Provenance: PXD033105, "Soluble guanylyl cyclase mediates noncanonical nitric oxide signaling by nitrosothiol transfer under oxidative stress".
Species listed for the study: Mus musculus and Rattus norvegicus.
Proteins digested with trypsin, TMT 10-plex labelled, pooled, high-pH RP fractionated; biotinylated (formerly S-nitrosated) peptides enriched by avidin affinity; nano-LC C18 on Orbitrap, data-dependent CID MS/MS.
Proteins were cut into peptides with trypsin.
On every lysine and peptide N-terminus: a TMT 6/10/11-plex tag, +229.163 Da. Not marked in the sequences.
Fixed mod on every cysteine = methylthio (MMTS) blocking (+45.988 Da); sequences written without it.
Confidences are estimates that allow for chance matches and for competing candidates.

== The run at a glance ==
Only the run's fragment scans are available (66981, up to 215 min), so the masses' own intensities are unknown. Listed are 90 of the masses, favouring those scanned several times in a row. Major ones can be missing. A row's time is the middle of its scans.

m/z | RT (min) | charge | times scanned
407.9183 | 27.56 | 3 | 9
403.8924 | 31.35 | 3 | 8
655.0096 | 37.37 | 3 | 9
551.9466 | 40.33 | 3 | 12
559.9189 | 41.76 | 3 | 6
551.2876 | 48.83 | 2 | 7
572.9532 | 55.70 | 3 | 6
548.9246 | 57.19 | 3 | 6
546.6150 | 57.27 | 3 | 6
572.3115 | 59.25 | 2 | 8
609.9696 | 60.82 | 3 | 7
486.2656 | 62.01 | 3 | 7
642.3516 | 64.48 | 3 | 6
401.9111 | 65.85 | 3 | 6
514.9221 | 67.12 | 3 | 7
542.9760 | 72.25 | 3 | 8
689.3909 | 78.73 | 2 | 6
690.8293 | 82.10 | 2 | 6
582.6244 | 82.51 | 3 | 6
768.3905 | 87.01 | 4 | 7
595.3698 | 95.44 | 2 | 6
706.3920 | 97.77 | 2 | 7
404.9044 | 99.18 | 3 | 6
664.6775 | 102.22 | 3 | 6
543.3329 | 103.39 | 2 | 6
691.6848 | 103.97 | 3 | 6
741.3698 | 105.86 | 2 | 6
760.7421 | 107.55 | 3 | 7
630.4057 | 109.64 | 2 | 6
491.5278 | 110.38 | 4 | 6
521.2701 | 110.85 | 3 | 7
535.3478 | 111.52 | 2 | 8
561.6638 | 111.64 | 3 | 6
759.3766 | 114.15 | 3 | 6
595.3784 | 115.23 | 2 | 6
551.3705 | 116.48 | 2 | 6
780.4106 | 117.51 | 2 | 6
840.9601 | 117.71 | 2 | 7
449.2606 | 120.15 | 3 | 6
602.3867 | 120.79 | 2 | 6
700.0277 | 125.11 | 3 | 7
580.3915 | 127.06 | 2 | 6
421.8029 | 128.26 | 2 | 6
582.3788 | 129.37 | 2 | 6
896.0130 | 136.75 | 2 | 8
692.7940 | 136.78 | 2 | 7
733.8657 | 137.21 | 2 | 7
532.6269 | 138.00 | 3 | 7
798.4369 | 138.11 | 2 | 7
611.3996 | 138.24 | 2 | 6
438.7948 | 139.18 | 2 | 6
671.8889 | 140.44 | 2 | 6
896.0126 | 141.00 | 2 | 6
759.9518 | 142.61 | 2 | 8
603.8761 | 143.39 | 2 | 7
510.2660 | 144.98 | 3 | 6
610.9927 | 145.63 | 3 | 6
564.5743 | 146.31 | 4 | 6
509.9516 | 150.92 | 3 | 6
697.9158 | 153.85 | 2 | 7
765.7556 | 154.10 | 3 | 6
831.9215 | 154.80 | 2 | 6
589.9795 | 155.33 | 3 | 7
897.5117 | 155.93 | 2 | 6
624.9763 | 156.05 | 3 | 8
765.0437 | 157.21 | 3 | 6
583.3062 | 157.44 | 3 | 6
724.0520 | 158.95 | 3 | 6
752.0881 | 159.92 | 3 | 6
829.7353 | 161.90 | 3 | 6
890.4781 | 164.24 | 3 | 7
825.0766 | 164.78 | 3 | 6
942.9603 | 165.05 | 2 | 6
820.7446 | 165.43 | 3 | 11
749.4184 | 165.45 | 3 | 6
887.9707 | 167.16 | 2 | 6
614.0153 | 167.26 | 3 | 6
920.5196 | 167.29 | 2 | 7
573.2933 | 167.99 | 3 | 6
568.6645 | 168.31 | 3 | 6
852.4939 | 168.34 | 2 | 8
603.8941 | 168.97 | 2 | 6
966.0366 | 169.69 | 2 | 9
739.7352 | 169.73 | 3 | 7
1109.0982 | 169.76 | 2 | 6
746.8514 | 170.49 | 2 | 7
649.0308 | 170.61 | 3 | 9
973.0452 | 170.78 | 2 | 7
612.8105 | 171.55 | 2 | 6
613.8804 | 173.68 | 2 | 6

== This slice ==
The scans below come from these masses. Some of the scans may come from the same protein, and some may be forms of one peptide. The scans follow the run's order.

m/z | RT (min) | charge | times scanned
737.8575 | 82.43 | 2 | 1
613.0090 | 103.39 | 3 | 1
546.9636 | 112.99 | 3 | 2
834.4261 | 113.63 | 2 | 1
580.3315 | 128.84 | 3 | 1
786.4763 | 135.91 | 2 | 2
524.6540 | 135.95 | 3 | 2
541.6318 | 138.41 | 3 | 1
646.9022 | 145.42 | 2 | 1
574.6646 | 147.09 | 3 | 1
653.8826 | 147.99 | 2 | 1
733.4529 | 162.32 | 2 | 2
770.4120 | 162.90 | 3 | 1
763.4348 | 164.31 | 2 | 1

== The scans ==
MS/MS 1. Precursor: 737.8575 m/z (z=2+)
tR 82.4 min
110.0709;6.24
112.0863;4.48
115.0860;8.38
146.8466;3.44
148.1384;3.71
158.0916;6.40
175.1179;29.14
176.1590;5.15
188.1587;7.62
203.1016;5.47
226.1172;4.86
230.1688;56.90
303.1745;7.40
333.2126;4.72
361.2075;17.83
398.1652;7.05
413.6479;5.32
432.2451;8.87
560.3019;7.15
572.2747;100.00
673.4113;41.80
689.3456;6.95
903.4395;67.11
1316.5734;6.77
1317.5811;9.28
Rank 1: MAQEVDPQGDR [99%]
Labelled peaks:
R-NH3 immonium 112.0863
y1-NH3 158.0916
y1 175.1179
int. PQ 226.1172
intact tag 230.1688
a1 333.2126
b1 361.2075
int. DPQG 398.1652
b2 432.2451
b3 560.3019
y5 572.2747
b4 689.3456
b6 903.4395

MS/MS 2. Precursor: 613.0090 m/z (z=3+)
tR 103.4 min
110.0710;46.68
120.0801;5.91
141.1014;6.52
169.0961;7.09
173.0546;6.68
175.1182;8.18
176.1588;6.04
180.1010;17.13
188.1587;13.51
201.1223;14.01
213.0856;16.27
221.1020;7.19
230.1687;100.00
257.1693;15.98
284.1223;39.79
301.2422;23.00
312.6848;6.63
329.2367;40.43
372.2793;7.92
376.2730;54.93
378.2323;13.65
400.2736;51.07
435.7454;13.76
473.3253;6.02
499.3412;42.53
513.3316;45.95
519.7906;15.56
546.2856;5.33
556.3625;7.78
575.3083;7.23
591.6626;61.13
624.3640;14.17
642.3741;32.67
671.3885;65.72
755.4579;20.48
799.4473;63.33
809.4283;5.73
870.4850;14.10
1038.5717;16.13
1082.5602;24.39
Rank 1: VAVGDQPADIEHK [99%]
Labelled peaks:
H immonium 110.0710
int. PA-CO 141.1014
int. PA 169.0961
int. GD 173.0546
intact tag 230.1687
y2++ 257.1693
int. PAD 284.1223
a1 301.2422
y3-H2O++ 312.6848
b1 329.2367
a2 372.2793
y1 376.2730
y4++ 378.2323
b2 400.2736
y5++ 435.7454
b3 499.3412
y2 513.3316
y7++ 519.7906
b4 556.3625
y8-NH3++ 575.3083
y3-H2O 624.3640
y3 642.3741
b5 671.3885
y4 755.4579
b6 799.4473
y5 870.4850
y7 1038.5717
b9 1082.5602

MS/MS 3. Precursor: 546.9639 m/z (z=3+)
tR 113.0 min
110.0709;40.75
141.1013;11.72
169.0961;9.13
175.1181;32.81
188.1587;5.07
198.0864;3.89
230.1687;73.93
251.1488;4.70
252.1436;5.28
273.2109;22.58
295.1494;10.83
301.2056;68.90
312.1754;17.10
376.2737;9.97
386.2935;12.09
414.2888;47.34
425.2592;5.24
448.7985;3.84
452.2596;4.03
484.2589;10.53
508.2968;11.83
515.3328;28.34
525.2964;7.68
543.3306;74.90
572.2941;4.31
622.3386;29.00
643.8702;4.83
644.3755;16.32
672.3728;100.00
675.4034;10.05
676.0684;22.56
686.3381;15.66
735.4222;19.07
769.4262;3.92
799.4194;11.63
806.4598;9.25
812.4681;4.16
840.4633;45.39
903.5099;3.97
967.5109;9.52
Rank 1: ALEEPALNM(ox)LHR [99%]
Labelled peaks:
H immonium 110.0709
int. PA-CO 141.1013
int. PA 169.0961
y1 175.1181
intact tag 230.1687
int. LH 251.1488
a1 273.2109
y2-NH3 295.1494
b1 301.2056
y2 312.1754
a2 386.2935
b2 414.2888
y3 425.2592
y8-CH4SO++ 452.2596
y8++ 484.2589
y4-CH4SO 508.2968
a3 515.3328
b3 543.3306
y4 572.2941
y5-CH4SO 622.3386
a4 644.3755
b4 672.3728
y5 686.3381
y6-CH4SO 735.4222
b5 769.4262
y6 799.4194
y7-CH4SO 806.4598
a6 812.4681
b6 840.4633
y8-CH4SO 903.5099
y8 967.5109

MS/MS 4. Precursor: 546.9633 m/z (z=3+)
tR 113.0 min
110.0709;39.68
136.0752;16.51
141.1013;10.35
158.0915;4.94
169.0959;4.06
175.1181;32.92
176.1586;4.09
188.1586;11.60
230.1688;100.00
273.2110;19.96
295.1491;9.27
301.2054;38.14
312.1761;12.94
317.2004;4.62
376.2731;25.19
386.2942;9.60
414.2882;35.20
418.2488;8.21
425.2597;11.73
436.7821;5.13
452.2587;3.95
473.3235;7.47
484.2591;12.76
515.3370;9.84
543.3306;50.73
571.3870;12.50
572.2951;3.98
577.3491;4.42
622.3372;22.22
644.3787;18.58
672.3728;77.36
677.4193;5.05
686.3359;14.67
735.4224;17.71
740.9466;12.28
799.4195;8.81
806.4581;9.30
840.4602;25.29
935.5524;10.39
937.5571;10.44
Same precursor as scan 3 and at about the same time. Shared peaks include that scan's b6, y1, y2, y3, y4, y5, y6 and y8++.
Rank 1: ALEEPALNM(ox)LHR [99%]
Labelled peaks:
H immonium 110.0709
int. PA-CO 141.1013
y1-NH3 158.0915
int. PA 169.0959
y1 175.1181
intact tag 230.1688
a1 273.2110
y2-NH3 295.1491
b1 301.2054
y2 312.1761
a2 386.2942
b2 414.2882
y3 425.2597
y8-CH4SO++ 452.2587
y8++ 484.2591
a3 515.3370
b3 543.3306
y4 572.2951
y5-CH4SO 622.3372
a4 644.3787
b4 672.3728
y5 686.3359
y6-CH4SO 735.4224
y6 799.4195
y7-CH4SO 806.4581
b6 840.4602

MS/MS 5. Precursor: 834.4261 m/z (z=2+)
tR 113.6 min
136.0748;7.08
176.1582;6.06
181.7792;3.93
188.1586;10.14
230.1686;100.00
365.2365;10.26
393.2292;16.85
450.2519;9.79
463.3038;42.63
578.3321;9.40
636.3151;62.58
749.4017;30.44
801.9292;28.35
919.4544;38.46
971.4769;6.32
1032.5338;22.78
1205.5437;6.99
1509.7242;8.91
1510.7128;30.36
Rank 1: YGADIPEDDSK [99%]
Labelled peaks:
Y immonium 136.0748
intact tag 230.1686
a1 365.2365
b1 393.2292
b2 450.2519
y2 463.3038
y3 578.3321
b4 636.3151
b5 749.4017
y6 919.4544
y7 1032.5338
b9 1205.5437

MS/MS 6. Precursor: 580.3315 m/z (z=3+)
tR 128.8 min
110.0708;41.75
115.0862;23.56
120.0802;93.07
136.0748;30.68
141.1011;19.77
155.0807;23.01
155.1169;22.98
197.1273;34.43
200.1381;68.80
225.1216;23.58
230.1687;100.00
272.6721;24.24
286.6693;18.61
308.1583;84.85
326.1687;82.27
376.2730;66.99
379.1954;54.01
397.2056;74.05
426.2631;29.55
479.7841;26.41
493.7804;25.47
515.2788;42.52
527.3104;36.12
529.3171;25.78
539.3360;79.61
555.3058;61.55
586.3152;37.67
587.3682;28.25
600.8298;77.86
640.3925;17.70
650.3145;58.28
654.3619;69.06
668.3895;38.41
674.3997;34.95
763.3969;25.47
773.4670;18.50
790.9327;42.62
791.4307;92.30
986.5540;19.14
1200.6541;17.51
Rank 1: GRELPGFVDYK [99%]
Labelled peaks:
F immonium 120.0802
Y immonium 136.0748
intact tag 230.1687
b3++ 286.6693
y1 376.2730
int. ELPG 397.2056
b2-NH3 426.2631
b7++ 493.7804
y2 539.3360
b3-NH3 555.3058
b9++ 600.8298
y3 654.3619
b4-NH3 668.3895
b7 986.5540
b9 1200.6541

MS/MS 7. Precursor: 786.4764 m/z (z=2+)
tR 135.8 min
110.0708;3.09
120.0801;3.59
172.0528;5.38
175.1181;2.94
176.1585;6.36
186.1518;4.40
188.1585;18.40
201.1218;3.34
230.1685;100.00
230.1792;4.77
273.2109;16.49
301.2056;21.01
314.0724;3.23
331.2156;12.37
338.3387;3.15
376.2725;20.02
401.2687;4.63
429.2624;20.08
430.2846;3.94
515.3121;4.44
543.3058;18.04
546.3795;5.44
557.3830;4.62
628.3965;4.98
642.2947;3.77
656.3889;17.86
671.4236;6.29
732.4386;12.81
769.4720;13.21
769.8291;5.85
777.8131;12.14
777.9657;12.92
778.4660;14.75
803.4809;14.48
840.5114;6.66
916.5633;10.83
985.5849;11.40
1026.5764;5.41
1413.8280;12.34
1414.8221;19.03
Rank 1: AQNLIAGEGLK [99%]
Labelled peaks:
intact tag 230.1685
a1 273.2109
b1 301.2056
y1 376.2725
a2 401.2687
b2 429.2624
a3 515.3121
b3 543.3058
y3 546.3795
a4 628.3965
b4 656.3889
y5 732.4386
b5 769.4720
prec-NH3++ 777.9657
prec-NH3++ iso1 778.4660
y6 803.4809
b6 840.5114
y7 916.5633
b8 1026.5764

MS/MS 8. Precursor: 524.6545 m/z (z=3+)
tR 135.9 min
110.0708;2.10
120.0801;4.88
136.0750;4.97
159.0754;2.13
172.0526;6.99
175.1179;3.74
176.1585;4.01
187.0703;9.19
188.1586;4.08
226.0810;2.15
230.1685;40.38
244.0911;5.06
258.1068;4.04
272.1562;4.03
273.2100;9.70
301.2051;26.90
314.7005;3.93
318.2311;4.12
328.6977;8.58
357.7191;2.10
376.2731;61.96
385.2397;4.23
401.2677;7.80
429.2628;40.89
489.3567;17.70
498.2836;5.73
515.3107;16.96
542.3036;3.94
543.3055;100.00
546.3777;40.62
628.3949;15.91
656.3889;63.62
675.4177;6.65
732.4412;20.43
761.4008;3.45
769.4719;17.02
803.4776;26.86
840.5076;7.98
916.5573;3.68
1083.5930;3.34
The same neutral mass as scan 7, in a different charge state and at about the same time. Shared peaks include scan 7's b4, b5, b6, y1, y3, y5, y6 and y7.
Rank 1: AQNLIAGEGLK [99%]
Labelled peaks:
int. GE-CO 159.0754
int. GE 187.0703
int. GEG-H2O 226.0810
intact tag 230.1685
int. GEG 244.0911
int. AGE 258.1068
a1 273.2100
b1 301.2051
y5-H2O++ 357.7191
y1 376.2731
a2 401.2677
b2 429.2628
y2 489.3567
a3 515.3107
b3 543.3055
y3 546.3777
a4 628.3949
b4 656.3889
y4 675.4177
y5 732.4412
b5 769.4719
y6 803.4776
b6 840.5076
y7 916.5573
b9 1083.5930

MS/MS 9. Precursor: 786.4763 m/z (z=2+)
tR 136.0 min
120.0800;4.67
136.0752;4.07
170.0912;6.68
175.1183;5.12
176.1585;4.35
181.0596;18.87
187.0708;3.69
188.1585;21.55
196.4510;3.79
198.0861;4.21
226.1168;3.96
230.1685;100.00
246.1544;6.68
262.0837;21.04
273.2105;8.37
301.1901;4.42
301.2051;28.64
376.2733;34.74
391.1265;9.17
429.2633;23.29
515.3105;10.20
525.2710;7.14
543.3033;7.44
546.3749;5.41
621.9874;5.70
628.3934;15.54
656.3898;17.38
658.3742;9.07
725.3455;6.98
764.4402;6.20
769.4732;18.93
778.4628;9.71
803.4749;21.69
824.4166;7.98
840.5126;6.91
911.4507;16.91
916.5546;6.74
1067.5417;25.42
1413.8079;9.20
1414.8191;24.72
The same precursor as scan 7 and at about the same time. Recurring here: scan 7's b3, b4, b5, b6, y1, y3, y6 and y7.
Rank 1: AQNLIAGEGLK [99%]
Labelled peaks:
intact tag 230.1685
a1 273.2105
b1 301.2051
y1 376.2733
b2 429.2633
a3 515.3105
b3 543.3033
y3 546.3749
a4 628.3934
b4 656.3898
b5 769.4732
y6 803.4749
b6 840.5126
y7 916.5546

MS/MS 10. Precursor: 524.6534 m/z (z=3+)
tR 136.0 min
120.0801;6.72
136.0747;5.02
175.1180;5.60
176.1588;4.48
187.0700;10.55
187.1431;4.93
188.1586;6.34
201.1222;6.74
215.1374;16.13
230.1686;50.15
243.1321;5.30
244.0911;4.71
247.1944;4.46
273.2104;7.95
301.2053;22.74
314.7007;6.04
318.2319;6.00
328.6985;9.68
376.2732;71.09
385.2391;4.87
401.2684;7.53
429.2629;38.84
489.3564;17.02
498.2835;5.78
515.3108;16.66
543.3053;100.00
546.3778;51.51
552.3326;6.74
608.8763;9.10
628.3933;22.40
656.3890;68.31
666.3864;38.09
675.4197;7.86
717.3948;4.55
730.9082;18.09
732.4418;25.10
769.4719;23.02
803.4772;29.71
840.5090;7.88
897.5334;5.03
The same neutral mass as scan 7, at another charge and at about the same time. Shared peaks include that scan's b3, b4, b5, b6, y1, y3, y5 and y6.
Rank 1: AQNLIAGEGLK [99%]
Labelled peaks:
int. GE 187.0700
intact tag 230.1686
int. GEG 244.0911
a1 273.2104
b1 301.2053
y1 376.2732
a2 401.2684
b2 429.2629
y2 489.3564
a3 515.3108
b3 543.3053
y3 546.3778
a4 628.3933
b4 656.3890
y4 675.4197
y5 732.4418
b5 769.4719
y6 803.4772
b6 840.5090
b7 897.5334

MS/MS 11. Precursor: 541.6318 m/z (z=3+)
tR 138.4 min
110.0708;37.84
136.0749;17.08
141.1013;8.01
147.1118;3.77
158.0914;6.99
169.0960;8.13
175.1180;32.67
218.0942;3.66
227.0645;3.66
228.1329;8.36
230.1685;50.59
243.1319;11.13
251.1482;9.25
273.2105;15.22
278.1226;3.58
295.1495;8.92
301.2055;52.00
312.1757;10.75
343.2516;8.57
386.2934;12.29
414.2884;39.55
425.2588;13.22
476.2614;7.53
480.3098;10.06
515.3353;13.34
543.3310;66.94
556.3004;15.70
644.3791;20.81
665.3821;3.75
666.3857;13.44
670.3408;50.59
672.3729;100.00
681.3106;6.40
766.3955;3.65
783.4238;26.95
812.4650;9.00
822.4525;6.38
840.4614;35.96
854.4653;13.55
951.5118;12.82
Compared with scan 4, the neutral mass is about 15.99 Da lighter. Shared peaks include that scan's b1, b2, b3, b4, b6, y1, y2 and y3. Moved by the same mass, divided by the ion's charge: that scan's y4 to 556.3004, y5 to 670.3408, y6 to 783.4238, y8++ to 476.2614.
Rank 1: ALEEPALNMLHR [99%]
Labelled peaks:
H immonium 110.0708
int. PA-CO 141.1013
y1-NH3 158.0914
int. PA 169.0960
y1 175.1180
int. LN 228.1329
intact tag 230.1685
int. LE 243.1319
int. LH 251.1482
a1 273.2105
y2-NH3 295.1495
b1 301.2055
y2 312.1757
a2 386.2934
b2 414.2884
y3 425.2588
y8++ 476.2614
a3 515.3353
b3 543.3310
y4 556.3004
a4 644.3791
y5 670.3408
b4 672.3729
y6-NH3 766.3955
y6 783.4238
a6 812.4650
b6-H2O 822.4525
b6 840.4614
y7 854.4653
y8 951.5118

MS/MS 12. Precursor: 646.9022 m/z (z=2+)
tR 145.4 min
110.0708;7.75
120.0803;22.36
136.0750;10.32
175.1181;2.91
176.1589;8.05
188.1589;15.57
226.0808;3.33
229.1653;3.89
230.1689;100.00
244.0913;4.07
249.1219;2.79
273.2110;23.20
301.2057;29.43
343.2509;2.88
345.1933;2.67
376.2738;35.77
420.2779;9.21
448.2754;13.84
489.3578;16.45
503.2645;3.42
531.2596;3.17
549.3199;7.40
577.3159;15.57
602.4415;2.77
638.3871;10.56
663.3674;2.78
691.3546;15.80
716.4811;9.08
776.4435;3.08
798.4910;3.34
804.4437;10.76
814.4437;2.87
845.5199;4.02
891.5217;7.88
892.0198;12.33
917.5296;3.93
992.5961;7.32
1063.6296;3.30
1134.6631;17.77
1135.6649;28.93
Rank 1: AFENIIK [99%]
Labelled peaks:
F immonium 120.0803
int. EN-H2O 226.0808
intact tag 230.1689
int. EN 244.0913
a1 273.2110
b1 301.2057
y1 376.2738
a2 420.2779
b2 448.2754
y2 489.3578
a3 549.3199
b3 577.3159
y3 602.4415
prec-NH3++ 638.3871
a4 663.3674
b4 691.3546
y4 716.4811
a5 776.4435
b5 804.4437
y5 845.5199
b6 917.5296
y6 992.5961

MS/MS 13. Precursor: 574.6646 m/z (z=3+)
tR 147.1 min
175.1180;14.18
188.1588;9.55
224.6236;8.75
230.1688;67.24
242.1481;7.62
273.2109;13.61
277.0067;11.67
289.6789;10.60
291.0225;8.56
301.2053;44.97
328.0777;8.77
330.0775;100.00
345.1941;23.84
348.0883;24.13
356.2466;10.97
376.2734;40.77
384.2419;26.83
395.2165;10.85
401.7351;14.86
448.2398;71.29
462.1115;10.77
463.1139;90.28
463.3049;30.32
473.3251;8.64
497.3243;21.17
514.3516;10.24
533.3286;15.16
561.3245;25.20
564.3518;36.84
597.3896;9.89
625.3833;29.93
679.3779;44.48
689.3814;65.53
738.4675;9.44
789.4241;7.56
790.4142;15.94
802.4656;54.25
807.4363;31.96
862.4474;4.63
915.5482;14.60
Rank 1: AM(ox)LQLLQDTSK [99%]
Labelled peaks:
intact tag 230.1688
int. LQ 242.1481
a1 273.2109
b1 301.2053
y1 376.2734
b2-CH4SO 384.2419
y5-H2O++ 395.2165
b2 448.2398
y2 463.3049
b3-CH4SO 497.3243
a3 533.3286
b3 561.3245
y3 564.3518
b4-CH4SO 625.3833
y4 679.3779
b4 689.3814
b5-CH4SO 738.4675
y5-H2O 789.4241
y5-NH3 790.4142
b5 802.4656
y5 807.4363
b6 915.5482

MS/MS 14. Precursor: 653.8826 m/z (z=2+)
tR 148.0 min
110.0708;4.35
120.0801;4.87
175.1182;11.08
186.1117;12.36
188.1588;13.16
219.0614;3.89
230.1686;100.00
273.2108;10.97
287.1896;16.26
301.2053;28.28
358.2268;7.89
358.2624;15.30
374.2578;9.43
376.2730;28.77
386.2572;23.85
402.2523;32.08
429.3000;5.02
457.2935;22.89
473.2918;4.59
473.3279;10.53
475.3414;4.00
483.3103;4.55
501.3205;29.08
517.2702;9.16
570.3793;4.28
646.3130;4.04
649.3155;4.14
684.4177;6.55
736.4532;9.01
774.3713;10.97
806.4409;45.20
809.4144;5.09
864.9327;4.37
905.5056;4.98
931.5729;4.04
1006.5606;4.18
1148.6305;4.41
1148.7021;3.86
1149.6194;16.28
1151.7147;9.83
Rank 1: ATVPCLAK [98%]
Labelled peaks:
intact tag 230.1686
a1 273.2108
b1 301.2053
y1-H2O 358.2624
a2 374.2578
y1 376.2730
b2 402.2523
y2-H2O 429.3000
a3 473.3279
b3-H2O 483.3103
b3 501.3205
y5 806.4409
y6 905.5056
y7 1006.5606
Another precursor seems to contribute: GVAINFVK (2+, m/z 653.42): b2 386.2572, b3 457.2935, y2 475.3414, b4 570.3793, b5 684.4177, y4 736.4532

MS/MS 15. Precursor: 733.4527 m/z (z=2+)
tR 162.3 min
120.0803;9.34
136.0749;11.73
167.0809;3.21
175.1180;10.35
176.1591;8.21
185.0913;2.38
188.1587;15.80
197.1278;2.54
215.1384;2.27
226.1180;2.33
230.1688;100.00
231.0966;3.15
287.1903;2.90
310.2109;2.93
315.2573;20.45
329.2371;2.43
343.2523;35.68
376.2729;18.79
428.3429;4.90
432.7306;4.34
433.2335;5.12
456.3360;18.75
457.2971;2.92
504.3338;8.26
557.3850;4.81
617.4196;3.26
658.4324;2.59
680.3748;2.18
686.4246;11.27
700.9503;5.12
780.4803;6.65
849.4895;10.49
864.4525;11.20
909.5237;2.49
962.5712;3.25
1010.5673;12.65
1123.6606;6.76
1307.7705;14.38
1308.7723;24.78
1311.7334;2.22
Rank 1: LITEYIQK [99%]
Labelled peaks:
Y immonium 136.0749
int. IT-H2O 197.1278
int. IT 215.1384
intact tag 230.1688
int. TE 231.0966
a1 315.2573
b1 343.2523
y1 376.2729
a2 428.3429
b2 456.3360
y2 504.3338
b3 557.3850
y3 617.4196
a4 658.4324
b4 686.4246
y4 780.4803
b5 849.4895
y5 909.5237
b6 962.5712
y6 1010.5673
y7 1123.6606

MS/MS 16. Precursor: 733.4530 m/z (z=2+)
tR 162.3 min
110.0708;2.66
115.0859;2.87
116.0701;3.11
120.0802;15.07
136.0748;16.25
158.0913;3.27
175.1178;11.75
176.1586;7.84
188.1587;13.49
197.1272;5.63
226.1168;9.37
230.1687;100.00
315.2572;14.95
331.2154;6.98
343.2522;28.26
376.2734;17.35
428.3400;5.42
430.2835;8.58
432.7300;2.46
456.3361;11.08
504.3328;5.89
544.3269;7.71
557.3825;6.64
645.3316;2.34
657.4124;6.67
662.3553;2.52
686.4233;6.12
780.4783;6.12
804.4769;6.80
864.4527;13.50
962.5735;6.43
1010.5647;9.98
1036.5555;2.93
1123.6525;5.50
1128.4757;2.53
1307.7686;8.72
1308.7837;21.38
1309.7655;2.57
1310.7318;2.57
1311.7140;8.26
Same precursor as scan 15 and at about the same time. Recurring here: that scan's b3, b4, b6, y1, y2, y4, y6 and y7.
Rank 1: LITEYIQK [99%]
Labelled peaks:
Y immonium 136.0748
intact tag 230.1687
a1 315.2572
b1 343.2522
y1 376.2734
a2 428.3400
b2 456.3361
y2 504.3328
b3 557.3825
b4 686.4233
y4 780.4783
b6 962.5735
y6 1010.5647
y7 1123.6525

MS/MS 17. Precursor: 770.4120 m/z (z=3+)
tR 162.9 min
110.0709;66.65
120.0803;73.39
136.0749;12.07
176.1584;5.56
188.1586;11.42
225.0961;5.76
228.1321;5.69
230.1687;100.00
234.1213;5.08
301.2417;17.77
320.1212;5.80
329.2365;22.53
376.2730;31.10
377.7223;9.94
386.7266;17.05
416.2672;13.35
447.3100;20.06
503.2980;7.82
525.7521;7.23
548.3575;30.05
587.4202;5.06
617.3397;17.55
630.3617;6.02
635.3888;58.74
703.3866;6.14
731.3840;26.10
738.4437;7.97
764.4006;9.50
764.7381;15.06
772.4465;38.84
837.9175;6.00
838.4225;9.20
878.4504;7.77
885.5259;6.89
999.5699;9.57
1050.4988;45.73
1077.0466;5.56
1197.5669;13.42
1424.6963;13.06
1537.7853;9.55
Rank 1: VSSNNFGDFLNLHSTAK [99%]
Labelled peaks:
H immonium 110.0709
F immonium 120.0803
int. HS 225.0961
int. LN 228.1321
intact tag 230.1687
a1 301.2417
int. FGD 320.1212
b1 329.2365
y1 376.2730
y5-H2O++ 377.7223
y5++ 386.7266
b2 416.2672
y2 447.3100
b3 503.2980
y3 548.3575
b4 617.3397
y9++ 630.3617
y4 635.3888
a5 703.3866
b5 731.3840
prec-H2O+++ 764.4006
prec-NH3+++ 764.7381
y5 772.4465
b13++ 837.9175
y13-NH3++ 838.4225
b6 878.4504
y6 885.5259
y7 999.5699
b8 1050.4988
b9 1197.5669
b11 1424.6963
b12 1537.7853

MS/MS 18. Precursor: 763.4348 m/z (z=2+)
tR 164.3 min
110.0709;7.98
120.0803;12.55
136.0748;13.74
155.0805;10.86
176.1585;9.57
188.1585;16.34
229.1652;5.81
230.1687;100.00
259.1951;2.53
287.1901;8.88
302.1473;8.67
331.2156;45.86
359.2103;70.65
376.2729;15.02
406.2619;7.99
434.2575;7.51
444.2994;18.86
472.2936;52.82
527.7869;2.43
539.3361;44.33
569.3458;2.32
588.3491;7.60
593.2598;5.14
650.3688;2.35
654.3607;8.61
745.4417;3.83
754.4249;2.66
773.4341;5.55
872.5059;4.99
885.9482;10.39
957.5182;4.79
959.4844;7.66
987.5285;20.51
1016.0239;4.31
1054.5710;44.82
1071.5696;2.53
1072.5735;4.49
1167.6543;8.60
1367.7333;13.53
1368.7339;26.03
Relative to scan 6, this peptide measures about 213.12 Da lighter. Shared peaks include that scan's y1, y2 and y3. Shifted by that mass: scan 6's b7 to 773.4341 (b5 here), b9 to 987.5285 (b7 here).
Rank 1: ELPGFVDYK [99%]
Labelled peaks:
F immonium 120.0803
Y immonium 136.0748
int. PG 155.0805
intact tag 230.1687
int. PGF 302.1473
a1 331.2156
b1 359.2103
y1 376.2729
a2 444.2994
b2 472.2936
y7++ 527.7869
y2 539.3361
b3 569.3458
y3 654.3607
a5 745.4417
prec-H2O++ 754.4249
b5 773.4341
b6 872.5059
y6 957.5182
b7 987.5285
y7 1054.5710
y8 1167.6543

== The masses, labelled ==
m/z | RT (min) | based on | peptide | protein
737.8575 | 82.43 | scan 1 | MAQEVDPQGDR | Mx1
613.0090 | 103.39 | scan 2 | VAVGDQPADIEHK | Mx1
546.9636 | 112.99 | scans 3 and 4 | ALEEPALNM(ox)LHR | Mx1
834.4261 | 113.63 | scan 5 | YGADIPEDDSK | Mx1
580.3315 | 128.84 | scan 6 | GRELPGFVDYK | Mx1
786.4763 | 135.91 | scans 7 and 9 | AQNLIAGEGLK | Mx1
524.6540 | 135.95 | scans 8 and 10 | AQNLIAGEGLK | Mx1
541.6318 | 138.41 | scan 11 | ALEEPALNMLHR | Mx1
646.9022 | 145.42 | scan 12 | AFENIIK | Mx1
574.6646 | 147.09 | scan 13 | AM(ox)LQLLQDTSK | Mx1
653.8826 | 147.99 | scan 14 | ATVPCLAK | Mx1
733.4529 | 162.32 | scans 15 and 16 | LITEYIQK | Mx1
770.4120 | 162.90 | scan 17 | VSSNNFGDFLNLHSTAK | Mx1
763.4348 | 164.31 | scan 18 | ELPGFVDYK | Mx1

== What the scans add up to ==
- Scans 1, 2, 3, 4, 5, 6, 7, 8, 9, 10, 11, 12, 13, 14, 15, 16, 17 and 18: 12 peptides of Interferon-induced GTP-binding protein Mx1 (Mx1, P18588, Rattus norvegicus). These scans cover residues 137-147, 176-188, 192-199, 222-232, 309-316, 351-361, 435-452, 457-468, 480-496 and 605-615 of its 652 residues.